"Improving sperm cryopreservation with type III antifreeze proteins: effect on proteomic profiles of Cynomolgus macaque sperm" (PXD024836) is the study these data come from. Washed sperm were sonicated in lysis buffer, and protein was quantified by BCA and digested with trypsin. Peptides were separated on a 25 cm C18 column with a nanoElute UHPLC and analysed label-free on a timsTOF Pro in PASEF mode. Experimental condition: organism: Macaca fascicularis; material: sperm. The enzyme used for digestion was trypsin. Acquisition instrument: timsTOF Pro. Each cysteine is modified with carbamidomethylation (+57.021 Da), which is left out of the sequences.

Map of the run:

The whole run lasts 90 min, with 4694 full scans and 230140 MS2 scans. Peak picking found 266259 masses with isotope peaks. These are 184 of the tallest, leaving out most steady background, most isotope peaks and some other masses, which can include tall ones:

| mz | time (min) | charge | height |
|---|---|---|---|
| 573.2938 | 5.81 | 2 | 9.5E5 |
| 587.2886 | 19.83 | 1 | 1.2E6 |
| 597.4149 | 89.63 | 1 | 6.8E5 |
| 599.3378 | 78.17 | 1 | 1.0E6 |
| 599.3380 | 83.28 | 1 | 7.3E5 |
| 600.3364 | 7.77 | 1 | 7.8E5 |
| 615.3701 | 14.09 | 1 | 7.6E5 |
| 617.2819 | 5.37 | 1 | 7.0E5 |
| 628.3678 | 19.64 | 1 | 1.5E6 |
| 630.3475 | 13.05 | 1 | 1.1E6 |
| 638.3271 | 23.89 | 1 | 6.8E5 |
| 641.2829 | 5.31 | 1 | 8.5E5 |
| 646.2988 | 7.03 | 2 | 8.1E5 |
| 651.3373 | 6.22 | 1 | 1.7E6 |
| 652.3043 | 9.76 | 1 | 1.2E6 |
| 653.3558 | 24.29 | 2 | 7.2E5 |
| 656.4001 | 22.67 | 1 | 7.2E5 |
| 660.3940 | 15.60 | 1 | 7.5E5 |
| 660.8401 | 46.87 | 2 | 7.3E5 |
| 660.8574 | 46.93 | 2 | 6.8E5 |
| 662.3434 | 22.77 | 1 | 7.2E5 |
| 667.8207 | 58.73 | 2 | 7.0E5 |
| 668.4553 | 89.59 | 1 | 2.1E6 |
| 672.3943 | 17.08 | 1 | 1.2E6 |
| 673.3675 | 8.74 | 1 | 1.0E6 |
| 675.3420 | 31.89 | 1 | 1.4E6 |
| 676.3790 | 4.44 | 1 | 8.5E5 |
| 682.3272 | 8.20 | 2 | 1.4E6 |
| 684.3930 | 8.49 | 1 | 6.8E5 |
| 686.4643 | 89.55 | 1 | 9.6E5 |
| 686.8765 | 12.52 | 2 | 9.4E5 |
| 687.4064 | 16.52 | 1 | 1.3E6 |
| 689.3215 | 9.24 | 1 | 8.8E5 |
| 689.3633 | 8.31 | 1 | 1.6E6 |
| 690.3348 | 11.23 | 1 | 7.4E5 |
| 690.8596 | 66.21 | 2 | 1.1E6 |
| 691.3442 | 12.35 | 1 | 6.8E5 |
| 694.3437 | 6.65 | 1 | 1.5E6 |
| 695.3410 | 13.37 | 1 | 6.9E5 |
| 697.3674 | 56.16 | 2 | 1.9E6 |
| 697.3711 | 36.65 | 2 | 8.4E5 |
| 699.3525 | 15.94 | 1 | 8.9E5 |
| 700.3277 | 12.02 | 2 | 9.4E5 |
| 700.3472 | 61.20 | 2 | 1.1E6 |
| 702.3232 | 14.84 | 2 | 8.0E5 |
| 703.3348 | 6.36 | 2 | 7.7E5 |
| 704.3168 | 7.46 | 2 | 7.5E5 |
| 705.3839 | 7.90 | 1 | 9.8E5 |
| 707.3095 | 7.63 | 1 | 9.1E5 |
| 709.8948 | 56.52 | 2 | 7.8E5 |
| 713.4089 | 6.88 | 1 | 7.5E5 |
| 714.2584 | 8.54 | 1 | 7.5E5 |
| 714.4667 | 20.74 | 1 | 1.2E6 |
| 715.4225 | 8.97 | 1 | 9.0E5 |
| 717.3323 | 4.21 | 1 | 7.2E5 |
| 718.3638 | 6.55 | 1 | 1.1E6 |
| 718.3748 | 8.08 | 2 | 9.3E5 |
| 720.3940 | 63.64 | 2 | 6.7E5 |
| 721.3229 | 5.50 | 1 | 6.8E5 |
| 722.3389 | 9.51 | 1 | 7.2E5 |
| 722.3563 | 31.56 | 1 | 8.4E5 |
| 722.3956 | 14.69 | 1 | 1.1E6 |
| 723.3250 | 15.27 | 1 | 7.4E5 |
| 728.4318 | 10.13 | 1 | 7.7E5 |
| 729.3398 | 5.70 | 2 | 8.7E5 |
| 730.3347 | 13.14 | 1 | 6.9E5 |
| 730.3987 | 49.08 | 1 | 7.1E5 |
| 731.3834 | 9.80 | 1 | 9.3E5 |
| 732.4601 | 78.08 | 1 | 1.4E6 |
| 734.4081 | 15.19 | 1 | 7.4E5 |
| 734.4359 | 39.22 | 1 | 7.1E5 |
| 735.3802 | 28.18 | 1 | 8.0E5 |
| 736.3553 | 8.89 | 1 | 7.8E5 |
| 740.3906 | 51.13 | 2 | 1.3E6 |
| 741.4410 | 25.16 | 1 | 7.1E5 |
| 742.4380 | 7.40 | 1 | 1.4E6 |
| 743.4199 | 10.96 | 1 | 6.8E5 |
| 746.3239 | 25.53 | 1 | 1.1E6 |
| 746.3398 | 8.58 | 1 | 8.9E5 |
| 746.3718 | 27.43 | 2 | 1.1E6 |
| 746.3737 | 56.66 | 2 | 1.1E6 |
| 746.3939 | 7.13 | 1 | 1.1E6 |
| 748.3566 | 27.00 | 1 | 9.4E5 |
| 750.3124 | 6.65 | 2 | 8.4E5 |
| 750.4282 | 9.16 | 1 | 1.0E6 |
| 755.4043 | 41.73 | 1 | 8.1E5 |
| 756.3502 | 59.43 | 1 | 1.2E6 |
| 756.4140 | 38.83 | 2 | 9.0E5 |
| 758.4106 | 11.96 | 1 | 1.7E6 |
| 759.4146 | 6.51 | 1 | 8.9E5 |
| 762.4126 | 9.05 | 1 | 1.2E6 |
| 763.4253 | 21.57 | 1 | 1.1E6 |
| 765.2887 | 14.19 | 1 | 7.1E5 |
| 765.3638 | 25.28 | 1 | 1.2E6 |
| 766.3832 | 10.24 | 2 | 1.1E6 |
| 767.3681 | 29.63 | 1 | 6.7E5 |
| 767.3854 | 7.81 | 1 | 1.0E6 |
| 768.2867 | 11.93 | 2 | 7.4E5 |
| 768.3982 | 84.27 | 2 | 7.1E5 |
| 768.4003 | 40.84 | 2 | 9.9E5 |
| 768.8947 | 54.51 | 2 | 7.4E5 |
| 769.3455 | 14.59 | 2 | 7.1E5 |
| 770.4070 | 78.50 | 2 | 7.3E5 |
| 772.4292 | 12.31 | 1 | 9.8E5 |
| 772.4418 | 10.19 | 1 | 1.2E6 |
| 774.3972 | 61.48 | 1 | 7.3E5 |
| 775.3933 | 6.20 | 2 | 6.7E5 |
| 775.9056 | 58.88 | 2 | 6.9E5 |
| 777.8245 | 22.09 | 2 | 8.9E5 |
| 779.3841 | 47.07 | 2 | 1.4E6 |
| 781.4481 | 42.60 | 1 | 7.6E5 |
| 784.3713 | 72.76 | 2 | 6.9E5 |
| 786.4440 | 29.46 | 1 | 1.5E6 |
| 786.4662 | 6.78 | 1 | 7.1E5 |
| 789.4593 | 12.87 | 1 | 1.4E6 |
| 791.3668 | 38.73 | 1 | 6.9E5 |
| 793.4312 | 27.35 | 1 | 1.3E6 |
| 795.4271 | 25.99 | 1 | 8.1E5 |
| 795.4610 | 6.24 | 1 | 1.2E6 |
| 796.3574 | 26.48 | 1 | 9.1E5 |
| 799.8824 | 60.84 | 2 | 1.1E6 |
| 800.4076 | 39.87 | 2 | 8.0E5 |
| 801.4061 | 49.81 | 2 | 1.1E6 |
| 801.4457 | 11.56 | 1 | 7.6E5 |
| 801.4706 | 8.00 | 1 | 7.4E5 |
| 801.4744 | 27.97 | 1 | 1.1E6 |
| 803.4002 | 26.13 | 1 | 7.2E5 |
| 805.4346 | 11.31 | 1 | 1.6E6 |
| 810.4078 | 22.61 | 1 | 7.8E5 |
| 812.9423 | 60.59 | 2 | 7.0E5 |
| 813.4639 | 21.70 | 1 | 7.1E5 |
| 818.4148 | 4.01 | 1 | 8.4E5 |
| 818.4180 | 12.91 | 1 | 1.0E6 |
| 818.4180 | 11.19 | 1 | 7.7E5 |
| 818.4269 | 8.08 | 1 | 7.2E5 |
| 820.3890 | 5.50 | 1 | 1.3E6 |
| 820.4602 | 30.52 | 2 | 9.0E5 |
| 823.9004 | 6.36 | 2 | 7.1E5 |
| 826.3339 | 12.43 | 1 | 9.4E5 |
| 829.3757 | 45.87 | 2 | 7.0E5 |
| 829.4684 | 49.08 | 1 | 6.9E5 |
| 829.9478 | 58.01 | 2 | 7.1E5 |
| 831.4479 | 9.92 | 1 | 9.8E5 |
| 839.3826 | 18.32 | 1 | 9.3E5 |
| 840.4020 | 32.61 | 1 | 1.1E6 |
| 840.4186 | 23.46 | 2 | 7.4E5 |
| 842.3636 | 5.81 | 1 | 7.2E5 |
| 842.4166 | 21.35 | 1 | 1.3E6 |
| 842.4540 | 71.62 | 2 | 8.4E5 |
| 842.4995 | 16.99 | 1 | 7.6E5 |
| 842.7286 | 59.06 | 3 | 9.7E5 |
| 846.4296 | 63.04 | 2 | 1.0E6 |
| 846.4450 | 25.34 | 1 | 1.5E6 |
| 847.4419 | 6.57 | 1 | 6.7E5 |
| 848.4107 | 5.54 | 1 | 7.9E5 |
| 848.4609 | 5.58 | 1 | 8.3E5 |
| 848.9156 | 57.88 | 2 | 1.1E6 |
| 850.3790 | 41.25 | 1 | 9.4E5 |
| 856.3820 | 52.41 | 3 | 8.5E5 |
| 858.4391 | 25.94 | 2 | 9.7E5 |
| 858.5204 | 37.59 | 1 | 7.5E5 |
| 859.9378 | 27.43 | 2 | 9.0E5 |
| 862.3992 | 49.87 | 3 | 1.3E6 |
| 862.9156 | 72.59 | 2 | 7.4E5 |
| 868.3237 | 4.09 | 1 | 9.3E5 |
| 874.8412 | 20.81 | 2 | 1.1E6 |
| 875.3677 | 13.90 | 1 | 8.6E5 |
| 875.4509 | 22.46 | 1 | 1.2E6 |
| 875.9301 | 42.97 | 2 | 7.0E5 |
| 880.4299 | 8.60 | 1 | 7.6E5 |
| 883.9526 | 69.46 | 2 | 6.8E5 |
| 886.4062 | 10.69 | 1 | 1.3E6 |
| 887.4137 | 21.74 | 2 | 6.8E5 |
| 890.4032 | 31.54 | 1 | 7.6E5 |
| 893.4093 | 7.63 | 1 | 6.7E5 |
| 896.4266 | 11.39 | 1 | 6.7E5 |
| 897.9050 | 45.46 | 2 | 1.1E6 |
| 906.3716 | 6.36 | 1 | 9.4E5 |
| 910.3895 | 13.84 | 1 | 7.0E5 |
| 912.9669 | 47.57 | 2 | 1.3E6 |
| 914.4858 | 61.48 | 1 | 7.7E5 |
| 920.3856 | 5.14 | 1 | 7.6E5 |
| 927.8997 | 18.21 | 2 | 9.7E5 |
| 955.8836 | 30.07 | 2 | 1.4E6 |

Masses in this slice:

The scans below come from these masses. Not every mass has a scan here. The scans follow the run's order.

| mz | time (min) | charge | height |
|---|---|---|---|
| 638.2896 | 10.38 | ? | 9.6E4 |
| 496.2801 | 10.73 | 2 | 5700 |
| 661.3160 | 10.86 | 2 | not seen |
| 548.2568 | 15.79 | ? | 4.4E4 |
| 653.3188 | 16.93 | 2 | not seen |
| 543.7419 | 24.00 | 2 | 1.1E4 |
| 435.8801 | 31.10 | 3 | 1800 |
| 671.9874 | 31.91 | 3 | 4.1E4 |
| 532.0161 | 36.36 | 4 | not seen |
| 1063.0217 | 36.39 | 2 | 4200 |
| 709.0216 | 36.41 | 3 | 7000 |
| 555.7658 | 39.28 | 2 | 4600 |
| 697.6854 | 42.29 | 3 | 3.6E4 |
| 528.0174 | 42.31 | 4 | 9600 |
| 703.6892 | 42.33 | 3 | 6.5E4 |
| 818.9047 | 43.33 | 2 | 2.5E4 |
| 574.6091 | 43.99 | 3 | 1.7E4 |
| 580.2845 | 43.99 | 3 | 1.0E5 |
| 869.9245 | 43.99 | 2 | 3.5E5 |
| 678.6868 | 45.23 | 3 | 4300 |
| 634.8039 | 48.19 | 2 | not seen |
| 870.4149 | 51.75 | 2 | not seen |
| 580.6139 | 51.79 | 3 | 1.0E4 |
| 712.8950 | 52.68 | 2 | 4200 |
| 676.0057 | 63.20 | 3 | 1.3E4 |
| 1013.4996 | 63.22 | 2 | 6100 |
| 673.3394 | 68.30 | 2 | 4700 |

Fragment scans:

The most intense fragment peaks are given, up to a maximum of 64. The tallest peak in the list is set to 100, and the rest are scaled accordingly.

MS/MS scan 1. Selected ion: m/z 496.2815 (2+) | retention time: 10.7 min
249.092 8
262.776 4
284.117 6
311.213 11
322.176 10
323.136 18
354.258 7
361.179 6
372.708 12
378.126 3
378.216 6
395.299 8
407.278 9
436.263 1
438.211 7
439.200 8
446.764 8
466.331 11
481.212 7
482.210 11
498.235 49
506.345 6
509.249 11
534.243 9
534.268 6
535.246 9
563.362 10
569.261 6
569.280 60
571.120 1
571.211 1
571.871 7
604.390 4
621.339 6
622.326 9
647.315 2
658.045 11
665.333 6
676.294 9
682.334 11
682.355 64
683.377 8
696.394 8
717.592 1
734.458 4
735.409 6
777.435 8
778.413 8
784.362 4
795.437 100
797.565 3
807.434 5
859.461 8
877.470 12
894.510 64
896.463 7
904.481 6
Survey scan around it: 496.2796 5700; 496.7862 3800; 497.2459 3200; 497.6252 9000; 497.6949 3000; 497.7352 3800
Fragment ions:
361.18	y3 +GER
498.24	y4 +H
569.28	y5 +A
682.36	y6 +L
795.44	y7 +L
894.51	y8 +V
481.21	y4-NH3
665.33	y6-NH3
777.44	y7-H2O
778.41	y7-NH3
877.47	y8-NH3
Likeliest peptide: PVLLAHGER
Certainty: 0.99

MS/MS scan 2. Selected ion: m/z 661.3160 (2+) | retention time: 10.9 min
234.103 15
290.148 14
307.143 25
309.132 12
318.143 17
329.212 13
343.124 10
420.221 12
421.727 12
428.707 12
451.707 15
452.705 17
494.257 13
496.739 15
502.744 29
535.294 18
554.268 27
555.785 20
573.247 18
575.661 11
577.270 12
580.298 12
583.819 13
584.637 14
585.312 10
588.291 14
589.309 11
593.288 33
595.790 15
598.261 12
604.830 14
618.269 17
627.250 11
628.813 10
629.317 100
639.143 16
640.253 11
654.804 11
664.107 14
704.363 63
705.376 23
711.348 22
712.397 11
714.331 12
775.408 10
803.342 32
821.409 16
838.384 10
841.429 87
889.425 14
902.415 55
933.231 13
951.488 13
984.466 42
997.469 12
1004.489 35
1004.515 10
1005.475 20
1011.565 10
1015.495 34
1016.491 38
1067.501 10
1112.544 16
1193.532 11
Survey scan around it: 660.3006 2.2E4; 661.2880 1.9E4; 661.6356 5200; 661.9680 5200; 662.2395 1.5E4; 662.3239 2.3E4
Fragment ions:
307.14	y2 +CK
420.22	y3 +L
704.36	y6 +GQV
841.43	y7 +H
1004.49	y8 +Y
502.74	y8++
318.14	b3 +M[+15.9949]GL
618.27	b5 +YH
803.34	b7 +GQ
902.42	b8 +V
451.71	b8++
1015.50	b9 +L
554.27	b5-CH4SO
997.47	b9-H2O
290.15	a3
629.32	prec-CH4SO++
1016.49	b9 M+1
Likeliest peptide: M[+15.9949]GLYHGQVLCK
Certainty: 0.99

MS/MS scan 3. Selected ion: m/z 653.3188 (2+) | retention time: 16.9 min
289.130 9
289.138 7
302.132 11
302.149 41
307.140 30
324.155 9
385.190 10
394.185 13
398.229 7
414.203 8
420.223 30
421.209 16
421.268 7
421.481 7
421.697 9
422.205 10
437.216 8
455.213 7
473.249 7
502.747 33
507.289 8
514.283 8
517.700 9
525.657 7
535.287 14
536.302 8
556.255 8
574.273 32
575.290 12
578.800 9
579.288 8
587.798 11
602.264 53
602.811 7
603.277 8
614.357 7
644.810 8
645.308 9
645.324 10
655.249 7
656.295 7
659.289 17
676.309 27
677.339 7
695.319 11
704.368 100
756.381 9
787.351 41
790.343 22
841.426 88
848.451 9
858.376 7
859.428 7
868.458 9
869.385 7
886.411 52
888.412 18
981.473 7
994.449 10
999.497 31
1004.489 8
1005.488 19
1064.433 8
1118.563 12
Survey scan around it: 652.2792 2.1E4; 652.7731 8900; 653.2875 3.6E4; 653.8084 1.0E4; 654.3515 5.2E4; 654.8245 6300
Compared with scan 2, this peptide measures about 15.99 Da lighter. The peaks in common include that scan's y2, y3, y6, y7, y8 and y8++. Moved by the same mass: that scan's b3 to 302.15, b5 to 602.26, b7 to 787.35, b8 to 886.41, b9 to 999.50.
Fragment ions:
307.14	y2 +CK
420.22	y3 +L
704.37	y6 +GQV
841.43	y7 +H
1004.49	y8 +Y
502.75	y8++
587.80	y10++ +GL
302.15	b3 +MGL
602.26	b5 +YH
659.29	b6 +G
787.35	b7 +Q
886.41	b8 +V
999.50	b9 +L
289.13	y2-H2O
579.29	y10-NH3++
869.39	b8-NH3
574.27	a5
644.81	prec-NH3++
645.31	prec-NH3++ M+1
Likeliest peptide: MGLYHGQVLCK
Certainty: 0.99

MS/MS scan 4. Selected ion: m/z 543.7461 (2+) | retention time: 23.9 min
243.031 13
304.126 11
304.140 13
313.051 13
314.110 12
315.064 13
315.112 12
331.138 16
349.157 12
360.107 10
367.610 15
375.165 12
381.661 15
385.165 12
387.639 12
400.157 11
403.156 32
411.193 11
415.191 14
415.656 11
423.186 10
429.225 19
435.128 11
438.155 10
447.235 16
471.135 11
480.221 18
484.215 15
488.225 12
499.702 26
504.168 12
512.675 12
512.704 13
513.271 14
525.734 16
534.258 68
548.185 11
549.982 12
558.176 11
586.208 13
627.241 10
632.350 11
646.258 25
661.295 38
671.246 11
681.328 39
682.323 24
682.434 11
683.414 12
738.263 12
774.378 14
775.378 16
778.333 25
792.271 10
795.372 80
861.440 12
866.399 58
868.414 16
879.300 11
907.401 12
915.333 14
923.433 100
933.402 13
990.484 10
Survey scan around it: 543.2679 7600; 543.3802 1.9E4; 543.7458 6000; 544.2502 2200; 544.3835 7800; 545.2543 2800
Fragment ions:
447.24	y3 +WNK
534.26	y4 +S
681.33	y5 +F
795.37	y6 +N
866.40	y7 +A
923.43	y8 +G
778.33	y6-NH3
Likeliest peptide: YGANFSWNK
Certainty: 0.99

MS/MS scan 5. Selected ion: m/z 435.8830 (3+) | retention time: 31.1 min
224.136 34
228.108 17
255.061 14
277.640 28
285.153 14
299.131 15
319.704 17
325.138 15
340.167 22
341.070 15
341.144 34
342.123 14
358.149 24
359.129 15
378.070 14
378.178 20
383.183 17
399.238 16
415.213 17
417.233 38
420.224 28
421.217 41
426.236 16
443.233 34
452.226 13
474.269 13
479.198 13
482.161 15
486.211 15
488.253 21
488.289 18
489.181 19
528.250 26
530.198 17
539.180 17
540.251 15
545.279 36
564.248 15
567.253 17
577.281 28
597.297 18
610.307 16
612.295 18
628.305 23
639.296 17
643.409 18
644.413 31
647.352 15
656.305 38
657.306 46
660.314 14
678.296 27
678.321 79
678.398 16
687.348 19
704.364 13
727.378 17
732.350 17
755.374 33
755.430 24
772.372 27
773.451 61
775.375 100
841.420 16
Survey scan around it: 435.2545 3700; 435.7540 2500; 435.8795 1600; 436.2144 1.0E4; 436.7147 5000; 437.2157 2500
Fragment ions:
420.22	y3 +LCK
647.35	y5 +QV
704.36	y6 +G
841.42	y7 +H
421.22	y7++
687.35	y6-NH3
Likeliest peptide: MGLYHGQVLCK
Certainty: 0.50
Also possible: another sequence or form, 0.50

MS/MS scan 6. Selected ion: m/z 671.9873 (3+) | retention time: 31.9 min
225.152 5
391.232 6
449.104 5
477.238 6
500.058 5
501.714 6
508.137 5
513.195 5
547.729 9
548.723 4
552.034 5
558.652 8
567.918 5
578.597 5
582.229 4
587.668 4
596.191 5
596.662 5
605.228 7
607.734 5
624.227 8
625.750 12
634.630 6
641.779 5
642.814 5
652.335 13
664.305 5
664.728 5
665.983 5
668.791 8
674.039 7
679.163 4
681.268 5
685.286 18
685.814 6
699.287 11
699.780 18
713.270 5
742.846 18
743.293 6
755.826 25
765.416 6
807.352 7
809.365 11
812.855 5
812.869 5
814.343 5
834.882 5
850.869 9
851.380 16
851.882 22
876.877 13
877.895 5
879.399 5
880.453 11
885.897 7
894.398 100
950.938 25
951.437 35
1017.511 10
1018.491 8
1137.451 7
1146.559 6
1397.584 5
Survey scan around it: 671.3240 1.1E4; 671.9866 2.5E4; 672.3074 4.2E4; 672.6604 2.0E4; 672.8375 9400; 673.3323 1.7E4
Fragment ions:
391.23	y3 +LMK
880.45	y7
1017.51	y8 +H
1146.56	y9 +E
742.85	y13++
894.40	y16++ +SSE
950.94	y17++ +L
665.98	prec-H2O+++
951.44	y17++ M+1
Likeliest peptide: LLSSEGGSHEHDINFLMK
Certainty: 0.90

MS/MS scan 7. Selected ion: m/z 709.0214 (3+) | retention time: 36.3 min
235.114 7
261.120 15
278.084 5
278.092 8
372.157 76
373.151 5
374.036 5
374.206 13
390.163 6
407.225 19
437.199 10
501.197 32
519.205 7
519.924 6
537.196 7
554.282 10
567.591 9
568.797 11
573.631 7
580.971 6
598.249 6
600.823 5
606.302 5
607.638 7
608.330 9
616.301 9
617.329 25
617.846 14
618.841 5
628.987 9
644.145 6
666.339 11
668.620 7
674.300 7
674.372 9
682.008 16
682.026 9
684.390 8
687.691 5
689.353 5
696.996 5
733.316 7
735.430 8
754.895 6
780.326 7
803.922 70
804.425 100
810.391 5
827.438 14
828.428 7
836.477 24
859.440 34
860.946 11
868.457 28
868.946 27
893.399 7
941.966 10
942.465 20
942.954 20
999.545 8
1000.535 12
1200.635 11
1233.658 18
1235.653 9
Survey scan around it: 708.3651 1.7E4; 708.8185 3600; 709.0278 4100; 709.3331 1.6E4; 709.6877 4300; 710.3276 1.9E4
Fragment ions:
407.23	y3 +PYK
735.43	y6 +SLK
836.48	y7 +T
999.55	y8 +Y
568.80	y9++ +H
1233.66	y10 +P
617.33	y10++
803.92	y13++ +PYI
868.46	y14++ +E
941.97	y15++ +M[+15.9949]
390.16	b3 +ELM[+15.9949]
519.21	b4 +E
608.33	y10-H2O++
859.44	y14-H2O++
372.16	b3-H2O
501.20	b4-H2O
598.25	b5-H2O
687.69	prec-CH4SO+++
235.11	int PH
261.12	int PY
374.21	int PYI
537.20	int M[+15.9949]EPY
804.43	y13++ M+1
942.47	y15++ M+1
Likeliest peptide: ELM[+15.9949]EPYIPHYTSLKPYK
Certainty: 0.99

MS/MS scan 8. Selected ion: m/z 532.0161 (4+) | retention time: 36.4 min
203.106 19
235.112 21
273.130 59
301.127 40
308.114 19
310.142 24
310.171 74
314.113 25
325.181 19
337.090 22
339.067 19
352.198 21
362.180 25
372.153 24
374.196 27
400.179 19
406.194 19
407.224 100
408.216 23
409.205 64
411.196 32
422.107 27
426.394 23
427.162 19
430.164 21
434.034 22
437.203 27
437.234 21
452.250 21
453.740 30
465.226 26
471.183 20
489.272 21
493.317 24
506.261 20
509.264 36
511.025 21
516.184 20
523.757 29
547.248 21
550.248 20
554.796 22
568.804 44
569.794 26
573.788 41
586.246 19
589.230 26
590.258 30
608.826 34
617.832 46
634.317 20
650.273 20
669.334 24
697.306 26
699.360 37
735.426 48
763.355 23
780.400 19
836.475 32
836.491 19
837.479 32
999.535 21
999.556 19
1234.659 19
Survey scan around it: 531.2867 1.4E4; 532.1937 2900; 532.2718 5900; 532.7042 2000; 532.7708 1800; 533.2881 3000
The same neutral mass as scan 7, at another charge and at about the same time. Recurring here: that scan's y3, y6, y7, y8 and y9++.
Fragment ions:
310.17	y2 +YK
407.22	y3 +P
735.43	y6 +SLK
836.49	y7 +T
999.56	y8 +Y
568.80	y9++ +H
608.83	y10-NH3++
372.15	b3-H2O
362.18	a3
Likeliest peptide: ELM[+15.9949]EPYIPHYTSLKPYK
Certainty: 0.90

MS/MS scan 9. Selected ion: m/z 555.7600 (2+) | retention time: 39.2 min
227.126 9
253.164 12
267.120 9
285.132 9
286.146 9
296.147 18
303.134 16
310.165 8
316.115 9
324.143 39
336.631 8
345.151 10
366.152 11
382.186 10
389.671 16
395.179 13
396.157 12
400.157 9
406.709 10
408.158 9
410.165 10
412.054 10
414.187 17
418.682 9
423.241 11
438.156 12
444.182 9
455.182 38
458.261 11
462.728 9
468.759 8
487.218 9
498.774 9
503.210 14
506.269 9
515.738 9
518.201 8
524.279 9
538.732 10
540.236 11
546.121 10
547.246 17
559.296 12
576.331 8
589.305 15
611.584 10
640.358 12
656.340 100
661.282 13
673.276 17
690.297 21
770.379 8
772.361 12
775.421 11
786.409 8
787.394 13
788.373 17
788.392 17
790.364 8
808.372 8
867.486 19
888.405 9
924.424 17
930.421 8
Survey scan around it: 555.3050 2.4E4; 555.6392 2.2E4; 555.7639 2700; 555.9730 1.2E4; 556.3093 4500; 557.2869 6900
Fragment ions:
559.30	y4
656.34	y5 +P
787.39	y6 +M
462.73	y7++ +H
324.14	b2 +WH
455.18	b3 +M
345.15	b5++ +PH
418.68	b6++ +F
296.15	a2
547.25	prec-NH3++
382.19	int PHF
Likeliest peptide: WHMPHFQK
Certainty: 0.99

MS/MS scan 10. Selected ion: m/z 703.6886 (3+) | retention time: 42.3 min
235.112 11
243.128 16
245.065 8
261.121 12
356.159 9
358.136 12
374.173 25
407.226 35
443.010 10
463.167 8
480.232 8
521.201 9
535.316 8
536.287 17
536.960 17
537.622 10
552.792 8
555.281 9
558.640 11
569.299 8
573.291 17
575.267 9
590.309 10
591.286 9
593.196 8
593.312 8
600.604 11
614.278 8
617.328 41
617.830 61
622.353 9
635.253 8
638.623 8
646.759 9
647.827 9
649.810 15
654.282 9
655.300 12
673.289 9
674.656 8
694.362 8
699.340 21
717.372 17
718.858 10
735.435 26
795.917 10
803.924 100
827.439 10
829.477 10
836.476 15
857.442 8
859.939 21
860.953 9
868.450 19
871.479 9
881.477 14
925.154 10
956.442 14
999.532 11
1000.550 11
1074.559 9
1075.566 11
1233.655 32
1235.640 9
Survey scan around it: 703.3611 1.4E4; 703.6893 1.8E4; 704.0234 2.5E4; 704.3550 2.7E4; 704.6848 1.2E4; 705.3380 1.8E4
Against scan 8, this peptide measures about 15.99 Da lighter. Recurring here: that scan's y3, y6 and y7.
Fragment ions:
407.23	y3 +PYK
535.32	y4 +K
735.44	y6 +SL
836.48	y7 +T
999.53	y8 +Y
1233.66	y10 +PH
617.33	y10++
803.92	y13++ +PYI
868.45	y14++ +E
243.13	b2 +EL
374.17	b3 +M
859.94	y14-NH3++
356.16	b3-H2O
521.20	int MEPY
699.34	int PHYTSL
617.83	y10++ M+1
Likeliest peptide: ELMEPYIPHYTSLKPYK
Certainty: 0.99

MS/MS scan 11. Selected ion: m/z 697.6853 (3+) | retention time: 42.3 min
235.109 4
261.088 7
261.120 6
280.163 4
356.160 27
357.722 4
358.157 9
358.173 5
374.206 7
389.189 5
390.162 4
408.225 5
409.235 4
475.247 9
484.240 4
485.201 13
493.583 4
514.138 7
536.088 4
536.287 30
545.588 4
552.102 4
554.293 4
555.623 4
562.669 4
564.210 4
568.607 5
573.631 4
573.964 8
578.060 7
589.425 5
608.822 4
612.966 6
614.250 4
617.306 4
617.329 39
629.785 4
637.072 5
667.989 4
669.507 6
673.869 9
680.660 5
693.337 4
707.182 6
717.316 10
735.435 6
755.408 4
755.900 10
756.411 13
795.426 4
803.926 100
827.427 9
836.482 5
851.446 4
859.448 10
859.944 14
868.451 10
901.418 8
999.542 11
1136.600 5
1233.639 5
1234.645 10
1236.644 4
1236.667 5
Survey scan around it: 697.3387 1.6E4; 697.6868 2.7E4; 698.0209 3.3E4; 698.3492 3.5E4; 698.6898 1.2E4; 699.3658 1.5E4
Against scan 10, this peptide measures about 18.01 Da lighter. Recurring here: scan 10's y6, y7, y8, y10, y10++, y13++ and y14++. Moved by the same mass: that scan's b3 to 356.16.
Fragment ions:
735.44	y6
836.48	y7 +T
999.54	y8 +Y
1136.60	y9 +H
1233.64	y10 +P
617.33	y10++
673.87	y11++ +I
755.41	y12++ +Y
803.93	y13++ +P
868.45	y14++ +E
356.16	b3 +[-18.0106]-ELM
485.20	b4 +E
608.82	y10-NH3++
859.45	y14-H2O++
859.94	y14-NH3++
261.09	int ME
261.12	int PY
374.21	int PYI
390.16	int EPY
Likeliest peptide: [-18.0106]-ELMEPYIPHYTSLKPYK
Certainty: 0.70
Also possible: another sequence or form, 0.30

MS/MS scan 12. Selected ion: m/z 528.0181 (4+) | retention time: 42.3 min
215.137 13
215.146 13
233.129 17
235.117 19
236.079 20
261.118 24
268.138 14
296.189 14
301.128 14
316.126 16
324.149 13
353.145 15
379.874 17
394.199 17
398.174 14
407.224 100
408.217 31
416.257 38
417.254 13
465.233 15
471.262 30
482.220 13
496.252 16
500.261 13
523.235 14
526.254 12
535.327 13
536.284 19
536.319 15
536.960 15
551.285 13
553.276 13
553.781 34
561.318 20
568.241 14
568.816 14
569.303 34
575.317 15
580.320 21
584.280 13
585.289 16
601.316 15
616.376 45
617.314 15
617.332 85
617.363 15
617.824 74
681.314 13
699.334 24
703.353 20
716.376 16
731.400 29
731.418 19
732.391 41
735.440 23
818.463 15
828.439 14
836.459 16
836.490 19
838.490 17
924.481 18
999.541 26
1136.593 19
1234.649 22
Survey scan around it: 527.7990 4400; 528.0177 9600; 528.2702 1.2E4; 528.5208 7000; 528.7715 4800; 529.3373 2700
Same neutral mass as scan 10, in a different charge state and at about the same time. Shared peaks include scan 10's y3, y4, y6, y7, y8 and y10++.
Fragment ions:
407.22	y3 +PYK
535.33	y4 +K
735.44	y6 +SL
836.49	y7 +T
999.54	y8 +Y
1136.59	y9 +H
568.82	y9++
617.33	y10++ +P
536.28	y13+++ +PYI
818.46	y7-H2O
215.14	a2
465.23	int YTSL
Likeliest peptide: ELMEPYIPHYTSLKPYK
Certainty: 0.99

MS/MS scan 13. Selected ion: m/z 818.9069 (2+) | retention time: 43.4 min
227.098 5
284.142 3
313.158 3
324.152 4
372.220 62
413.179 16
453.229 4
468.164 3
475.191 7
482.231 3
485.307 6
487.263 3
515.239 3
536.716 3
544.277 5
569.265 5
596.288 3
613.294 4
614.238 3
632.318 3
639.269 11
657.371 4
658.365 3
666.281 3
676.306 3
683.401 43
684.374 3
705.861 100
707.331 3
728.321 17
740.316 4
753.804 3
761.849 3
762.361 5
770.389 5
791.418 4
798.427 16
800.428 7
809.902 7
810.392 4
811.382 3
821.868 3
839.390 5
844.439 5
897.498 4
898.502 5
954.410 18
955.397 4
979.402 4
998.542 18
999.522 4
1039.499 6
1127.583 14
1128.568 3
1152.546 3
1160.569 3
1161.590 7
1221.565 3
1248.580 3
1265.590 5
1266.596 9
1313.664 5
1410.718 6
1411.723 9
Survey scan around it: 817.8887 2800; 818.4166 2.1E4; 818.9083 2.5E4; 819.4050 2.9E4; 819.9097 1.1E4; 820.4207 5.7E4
Fragment ions:
372.22	y3 +PQK
485.31	y4 +I
683.40	y6 +PT
798.43	y7 +D
897.50	y8 +V
998.54	y9 +T
1127.58	y10 +E
1313.66	y11 +W
1410.72	y12 +P
705.86	y12++
770.39	y13++ +E
227.10	b2 +PE
324.15	b3 +P
639.27	b5 +WE
740.32	b6 +T
839.39	b7 +V
954.41	b8 +D
1265.59	b11 +PTI
809.90	prec-H2O++
810.39	prec-NH3++
413.18	int EPW
613.29	int PWETV
728.32	int PWETVD
1411.72	y12 M+1
Likeliest peptide: PEPWETVDPTIPQK
Certainty: 0.99

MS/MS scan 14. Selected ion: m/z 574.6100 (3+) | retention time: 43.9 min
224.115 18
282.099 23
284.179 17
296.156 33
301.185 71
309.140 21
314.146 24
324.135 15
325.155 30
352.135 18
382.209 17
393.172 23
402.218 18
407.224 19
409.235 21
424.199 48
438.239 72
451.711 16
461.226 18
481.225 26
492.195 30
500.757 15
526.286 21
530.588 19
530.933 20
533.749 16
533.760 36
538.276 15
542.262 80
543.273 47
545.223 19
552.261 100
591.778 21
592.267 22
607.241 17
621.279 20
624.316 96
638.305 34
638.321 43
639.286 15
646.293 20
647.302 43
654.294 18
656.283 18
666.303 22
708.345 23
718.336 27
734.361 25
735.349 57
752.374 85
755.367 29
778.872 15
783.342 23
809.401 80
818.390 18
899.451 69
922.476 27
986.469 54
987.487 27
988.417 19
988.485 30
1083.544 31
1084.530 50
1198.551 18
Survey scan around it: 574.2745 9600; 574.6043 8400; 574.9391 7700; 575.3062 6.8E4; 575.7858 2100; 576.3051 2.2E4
Fragment ions:
301.19	y3 +GPK
438.24	y4 +H
624.32	y5 +W
752.37	y6 +Q
899.45	y7 +F
986.47	y8 +S
1083.54	y9 +P
542.26	y9++
1198.55	y10 +D
639.29	b6
735.35	y6-NH3
533.76	y9-NH3++
647.30	y11-H2O++
393.17	b4-H2O
621.28	b6-H2O
718.34	b7-H2O
646.29	int PSFQW
783.34	int PSFQWH
Likeliest peptide: N[-17.0265]AELIDPSFQWHGPK
Certainty: 0.70
Also possible: another sequence or form, 0.30

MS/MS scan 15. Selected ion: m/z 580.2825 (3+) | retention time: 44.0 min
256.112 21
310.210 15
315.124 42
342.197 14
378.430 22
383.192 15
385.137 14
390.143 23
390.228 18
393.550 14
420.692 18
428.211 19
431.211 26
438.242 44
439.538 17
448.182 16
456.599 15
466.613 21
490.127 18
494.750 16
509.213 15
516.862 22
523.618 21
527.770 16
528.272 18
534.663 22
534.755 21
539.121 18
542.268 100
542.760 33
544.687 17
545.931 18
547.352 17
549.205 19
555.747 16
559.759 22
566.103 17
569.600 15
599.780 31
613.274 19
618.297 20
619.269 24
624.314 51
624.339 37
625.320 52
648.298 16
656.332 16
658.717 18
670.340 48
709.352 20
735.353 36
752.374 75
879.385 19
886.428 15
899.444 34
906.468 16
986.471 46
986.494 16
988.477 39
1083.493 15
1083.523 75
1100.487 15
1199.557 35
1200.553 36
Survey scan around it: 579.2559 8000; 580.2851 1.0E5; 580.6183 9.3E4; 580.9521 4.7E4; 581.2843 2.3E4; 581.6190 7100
Fragment ions:
438.24	y4
624.31	y5 +W
752.37	y6 +Q
899.44	y7 +F
986.49	y8 +S
1083.52	y9 +P
542.27	y9++
599.78	y10++ +D
315.12	b3 +NAE
428.21	b4 +L
656.33	b6 +ID
735.35	b7-H2O
342.20	int LID
Likeliest peptide: NAELIDPSFQWHGPK
Certainty: 0.99

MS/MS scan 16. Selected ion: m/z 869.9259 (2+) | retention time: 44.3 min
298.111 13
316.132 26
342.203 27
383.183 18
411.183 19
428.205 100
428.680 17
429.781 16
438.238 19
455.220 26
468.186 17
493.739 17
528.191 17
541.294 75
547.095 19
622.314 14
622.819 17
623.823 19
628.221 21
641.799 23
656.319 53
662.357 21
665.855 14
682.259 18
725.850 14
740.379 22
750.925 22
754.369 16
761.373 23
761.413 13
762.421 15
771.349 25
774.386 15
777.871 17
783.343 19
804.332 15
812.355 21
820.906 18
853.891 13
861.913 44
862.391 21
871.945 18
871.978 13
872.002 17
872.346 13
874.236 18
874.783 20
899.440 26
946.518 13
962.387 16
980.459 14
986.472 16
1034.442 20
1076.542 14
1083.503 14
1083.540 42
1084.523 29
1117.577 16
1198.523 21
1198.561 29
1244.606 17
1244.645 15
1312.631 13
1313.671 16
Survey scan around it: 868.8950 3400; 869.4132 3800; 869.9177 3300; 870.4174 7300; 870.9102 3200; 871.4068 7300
The same neutral mass as scan 15, in a different charge state and at about the same time. The peaks in common include scan 15's b4, b6, y4, y7, y8 and y9.
Fragment ions:
438.24	y4
899.44	y7 +FQW
986.47	y8 +S
493.74	y8++
1083.54	y9 +P
1198.56	y10 +D
428.21	b4
541.29	b5 +I
656.32	b6 +D
411.18	b4-NH3
783.34	int PSFQWH
Likeliest peptide: NAELIDPSFQWHGPK
Certainty: 0.90

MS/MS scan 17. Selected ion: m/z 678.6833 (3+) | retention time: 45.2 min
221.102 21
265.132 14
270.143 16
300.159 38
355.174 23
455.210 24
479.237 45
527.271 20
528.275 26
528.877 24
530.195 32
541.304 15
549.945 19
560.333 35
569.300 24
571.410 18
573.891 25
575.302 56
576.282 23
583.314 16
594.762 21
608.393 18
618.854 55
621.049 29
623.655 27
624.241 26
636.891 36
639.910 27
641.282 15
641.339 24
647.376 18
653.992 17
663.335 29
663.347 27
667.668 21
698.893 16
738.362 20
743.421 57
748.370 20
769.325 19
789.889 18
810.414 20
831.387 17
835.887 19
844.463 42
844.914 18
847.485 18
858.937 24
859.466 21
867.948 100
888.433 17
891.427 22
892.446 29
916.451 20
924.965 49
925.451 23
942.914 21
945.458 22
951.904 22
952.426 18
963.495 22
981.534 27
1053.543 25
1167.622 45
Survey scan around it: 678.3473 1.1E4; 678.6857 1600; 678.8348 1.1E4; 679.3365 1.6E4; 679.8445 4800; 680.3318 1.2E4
Fragment ions:
743.42	y7
844.46	y8 +T
981.53	y9 +H
1167.62	y10 +W
867.95	y15++
924.97	y16++ +N
300.16	b3 +GKN
641.28	b6 +PED
1053.54	b9 +LIW
527.27	b9++
575.30	y10-H2O++
810.41	y14-H2O++
858.94	y15-H2O++
916.45	y16-NH3++
455.21	int PEDL
528.28	int DLIW
Likeliest peptide: GKNPEDLIWHTPEGISIK
Certainty: 0.90

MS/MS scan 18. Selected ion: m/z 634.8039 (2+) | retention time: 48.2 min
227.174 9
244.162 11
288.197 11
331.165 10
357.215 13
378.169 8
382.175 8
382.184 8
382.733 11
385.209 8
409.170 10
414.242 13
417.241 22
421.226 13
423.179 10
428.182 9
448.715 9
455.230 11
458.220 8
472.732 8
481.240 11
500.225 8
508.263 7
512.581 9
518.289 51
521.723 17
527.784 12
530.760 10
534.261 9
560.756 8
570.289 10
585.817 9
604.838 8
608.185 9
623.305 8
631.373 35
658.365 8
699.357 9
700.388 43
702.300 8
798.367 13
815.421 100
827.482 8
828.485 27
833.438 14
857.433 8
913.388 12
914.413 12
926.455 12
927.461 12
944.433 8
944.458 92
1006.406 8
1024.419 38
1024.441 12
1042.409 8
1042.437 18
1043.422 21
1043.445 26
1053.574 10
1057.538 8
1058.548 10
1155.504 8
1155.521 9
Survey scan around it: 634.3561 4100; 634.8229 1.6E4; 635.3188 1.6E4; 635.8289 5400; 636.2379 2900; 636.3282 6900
Fragment ions:
288.20	y2 +LR
417.24	y3 +E
518.29	y4 +T
631.37	y5 +L
798.37	y6 +S[+79.9663]
913.39	y7 +D
1042.44	y8 +E
521.72	y8++
1155.52	y9 +L
227.17	b2 +LL
700.39	y6-H3PO4
815.42	y7-H3PO4
944.46	y8-H3PO4
1024.42	y8-H2O
472.73	y8-H3PO4++
1057.54	y9-H3PO4
585.82	prec-H3PO4++
1058.55	y9-H3PO4 M+1
Likeliest peptide: LLEDS[+79.9663]LTELR
Certainty: 0.99

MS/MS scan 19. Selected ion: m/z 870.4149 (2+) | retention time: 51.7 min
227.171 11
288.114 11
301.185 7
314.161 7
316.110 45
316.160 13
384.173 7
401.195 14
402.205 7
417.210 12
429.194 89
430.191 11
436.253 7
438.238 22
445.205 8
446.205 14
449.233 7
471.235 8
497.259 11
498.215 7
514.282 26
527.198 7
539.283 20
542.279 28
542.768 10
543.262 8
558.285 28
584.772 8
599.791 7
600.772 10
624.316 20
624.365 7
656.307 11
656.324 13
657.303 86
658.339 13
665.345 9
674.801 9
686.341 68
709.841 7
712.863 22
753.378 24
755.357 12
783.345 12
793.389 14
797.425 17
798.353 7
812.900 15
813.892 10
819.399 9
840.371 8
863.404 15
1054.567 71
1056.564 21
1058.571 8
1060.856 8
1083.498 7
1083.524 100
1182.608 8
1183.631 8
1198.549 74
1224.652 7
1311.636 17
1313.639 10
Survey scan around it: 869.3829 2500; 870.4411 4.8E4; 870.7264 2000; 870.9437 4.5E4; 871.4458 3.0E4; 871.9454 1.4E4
Relative to scan 16, this peptide measures about 0.98 Da heavier. Recurring here: that scan's y4, y9 and y10. Moved by the same mass: scan 16's b4 to 429.19, b5 to 542.28, b6 to 657.30.
Fragment ions:
301.19	y3 +GPK
438.24	y4 +H
624.32	y5 +W
1083.52	y9
1198.55	y10 +D
1311.64	y11 +I
656.32	y11++
712.86	y12++ +L
812.90	y14++ +AE
316.11	b3 +N[+0.9840]AE
429.19	b4 +L
542.28	b5 +I
657.30	b6 +D
288.11	a3
514.28	a5
227.17	int LI
783.35	int PSFQWH
Likeliest peptide: N[+0.9840]AELIDPSFQWHGPK
Certainty: 0.99

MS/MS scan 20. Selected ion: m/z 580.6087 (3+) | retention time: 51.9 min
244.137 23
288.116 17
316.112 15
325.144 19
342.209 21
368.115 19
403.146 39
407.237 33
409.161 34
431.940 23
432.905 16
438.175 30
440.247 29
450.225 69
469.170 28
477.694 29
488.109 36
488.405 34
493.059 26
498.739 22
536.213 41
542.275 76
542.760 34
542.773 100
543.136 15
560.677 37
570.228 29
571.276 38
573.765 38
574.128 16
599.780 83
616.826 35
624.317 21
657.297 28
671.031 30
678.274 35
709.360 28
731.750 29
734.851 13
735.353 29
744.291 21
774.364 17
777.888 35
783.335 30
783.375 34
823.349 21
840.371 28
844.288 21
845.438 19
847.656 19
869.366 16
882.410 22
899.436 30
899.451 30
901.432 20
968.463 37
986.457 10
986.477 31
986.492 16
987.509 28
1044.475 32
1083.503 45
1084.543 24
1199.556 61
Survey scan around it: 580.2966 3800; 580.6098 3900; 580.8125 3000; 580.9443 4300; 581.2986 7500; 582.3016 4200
Fragment ions:
624.32	y5
899.45	y7 +FQ
450.23	y7++
986.49	y8 +S
599.78	y10++ +DP
316.11	b3 +N[+0.9840]AE
542.28	b5 +LI
657.30	b6 +D
735.35	y6-NH3
882.41	y7-NH3
968.46	y8-H2O
288.12	a3
Likeliest peptide: N[+0.9840]AELIDPSFQWHGPK
Certainty: 0.50
Also possible: another sequence or form, 0.50

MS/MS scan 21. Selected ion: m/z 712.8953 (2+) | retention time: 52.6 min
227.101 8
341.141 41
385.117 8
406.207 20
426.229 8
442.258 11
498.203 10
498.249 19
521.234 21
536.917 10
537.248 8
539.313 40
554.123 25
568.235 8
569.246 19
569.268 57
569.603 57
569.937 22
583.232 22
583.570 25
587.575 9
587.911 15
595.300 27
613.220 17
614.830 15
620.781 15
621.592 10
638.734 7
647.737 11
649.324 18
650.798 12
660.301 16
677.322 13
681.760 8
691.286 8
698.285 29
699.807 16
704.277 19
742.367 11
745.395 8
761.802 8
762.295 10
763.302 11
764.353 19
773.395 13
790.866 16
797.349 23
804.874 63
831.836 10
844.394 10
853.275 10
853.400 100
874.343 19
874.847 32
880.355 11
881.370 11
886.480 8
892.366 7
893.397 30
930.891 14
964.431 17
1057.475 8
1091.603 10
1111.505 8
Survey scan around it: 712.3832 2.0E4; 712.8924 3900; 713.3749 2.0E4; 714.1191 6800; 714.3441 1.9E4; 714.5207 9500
Fragment ions:
442.26	y4
539.31	y5 +P
1091.60	y9
614.83	y10++ +H
660.30	b5
773.40	b6 +L
886.48	b7 +I
745.40	a6
Likeliest peptide: PVHYYLIPPPTK
Certainty: 0.80
Also possible: another sequence or form, 0.20

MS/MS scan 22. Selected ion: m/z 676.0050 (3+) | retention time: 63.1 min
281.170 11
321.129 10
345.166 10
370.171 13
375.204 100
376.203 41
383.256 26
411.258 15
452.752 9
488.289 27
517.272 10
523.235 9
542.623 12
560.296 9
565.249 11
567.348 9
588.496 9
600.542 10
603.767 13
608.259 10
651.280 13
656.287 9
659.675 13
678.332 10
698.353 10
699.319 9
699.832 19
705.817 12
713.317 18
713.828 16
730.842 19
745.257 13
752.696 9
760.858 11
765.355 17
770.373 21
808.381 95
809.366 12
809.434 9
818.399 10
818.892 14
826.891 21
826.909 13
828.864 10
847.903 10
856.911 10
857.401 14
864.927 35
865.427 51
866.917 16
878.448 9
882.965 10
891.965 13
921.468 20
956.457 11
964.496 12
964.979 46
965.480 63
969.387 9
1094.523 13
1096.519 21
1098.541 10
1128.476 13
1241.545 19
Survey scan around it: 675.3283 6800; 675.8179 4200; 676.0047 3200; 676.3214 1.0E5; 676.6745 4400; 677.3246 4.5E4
Fragment ions:
375.20	y3 +PMK
488.29	y4 +L
965.48	y8
1094.52	y9 +E
808.38	y14++
864.93	y15++ +I
921.47	y16++ +I
964.98	y17++ +S
411.26	b4
567.35	b6 +GV
713.32	b13++
956.46	y17-NH3++
760.86	b14-H2O++
865.43	y15++ M+1
Likeliest peptide: PSIIGVNNHECGFLLPMK
Certainty: 0.99

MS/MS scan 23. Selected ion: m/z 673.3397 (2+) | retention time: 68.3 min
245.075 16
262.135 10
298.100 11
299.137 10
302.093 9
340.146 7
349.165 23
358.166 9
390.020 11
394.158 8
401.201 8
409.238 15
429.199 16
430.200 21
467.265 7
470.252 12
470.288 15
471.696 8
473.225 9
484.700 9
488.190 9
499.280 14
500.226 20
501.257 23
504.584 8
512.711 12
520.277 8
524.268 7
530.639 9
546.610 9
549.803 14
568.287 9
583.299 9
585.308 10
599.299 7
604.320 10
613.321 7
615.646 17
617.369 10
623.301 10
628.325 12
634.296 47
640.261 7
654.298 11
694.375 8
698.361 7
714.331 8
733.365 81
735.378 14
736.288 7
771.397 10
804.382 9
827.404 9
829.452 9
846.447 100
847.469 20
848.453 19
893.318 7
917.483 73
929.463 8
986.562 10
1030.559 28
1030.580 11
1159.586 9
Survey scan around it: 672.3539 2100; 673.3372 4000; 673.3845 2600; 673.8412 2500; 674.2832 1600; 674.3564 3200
Fragment ions:
262.14	y2 +DK
349.17	y3 +S
634.30	y6 +DVA
733.37	y7 +V
846.45	y8 +L
917.48	y9 +A
1030.58	y10 +L
1159.59	y11 +E
429.20	b4
500.23	b5 +A
613.32	b6 +L
827.40	b8 +VD
501.26	y5-H2O
298.10	b3-H2O
694.38	b7-H2O
401.20	a4
245.08	int DE
Likeliest peptide: ADELALVDVASDK
Certainty: 0.99

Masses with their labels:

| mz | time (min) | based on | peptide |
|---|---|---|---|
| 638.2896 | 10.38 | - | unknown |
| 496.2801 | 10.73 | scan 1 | PVLLAHGER |
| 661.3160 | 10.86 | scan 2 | M[+15.9949]GLYHGQVLCK |
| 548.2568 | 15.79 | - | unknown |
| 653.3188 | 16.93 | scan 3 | MGLYHGQVLCK |
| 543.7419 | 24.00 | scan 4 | YGANFSWNK |
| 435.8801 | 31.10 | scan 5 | MGLYHGQVLCK (only a guess) |
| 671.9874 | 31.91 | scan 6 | LLSSEGGSHEHDINFLMK |
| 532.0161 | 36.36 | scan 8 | ELM[+15.9949]EPYIPHYTSLKPYK |
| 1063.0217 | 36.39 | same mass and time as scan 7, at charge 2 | ELM[+15.9949]EPYIPHYTSLKPYK |
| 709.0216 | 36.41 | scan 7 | ELM[+15.9949]EPYIPHYTSLKPYK |
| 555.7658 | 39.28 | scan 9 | WHMPHFQK |
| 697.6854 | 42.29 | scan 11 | [-18.0106]-ELMEPYIPHYTSLKPYK (uncertain) |
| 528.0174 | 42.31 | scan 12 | ELMEPYIPHYTSLKPYK |
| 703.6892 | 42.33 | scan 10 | ELMEPYIPHYTSLKPYK |
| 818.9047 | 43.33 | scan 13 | PEPWETVDPTIPQK |
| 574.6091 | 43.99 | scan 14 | N[-17.0265]AELIDPSFQWHGPK (uncertain) |
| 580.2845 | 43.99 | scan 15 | NAELIDPSFQWHGPK |
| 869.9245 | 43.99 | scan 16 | NAELIDPSFQWHGPK |
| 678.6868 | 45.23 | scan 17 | GKNPEDLIWHTPEGISIK |
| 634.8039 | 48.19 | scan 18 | LLEDS[+79.9663]LTELR |
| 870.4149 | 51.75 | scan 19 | N[+0.9840]AELIDPSFQWHGPK |
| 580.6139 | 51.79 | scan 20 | N[+0.9840]AELIDPSFQWHGPK (only a guess) |
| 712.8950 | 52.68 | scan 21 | PVHYYLIPPPTK (uncertain) |
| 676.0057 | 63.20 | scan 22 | PSIIGVNNHECGFLLPMK |
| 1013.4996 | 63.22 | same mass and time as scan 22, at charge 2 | PSIIGVNNHECGFLLPMK |
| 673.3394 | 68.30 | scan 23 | ADELALVDVASDK |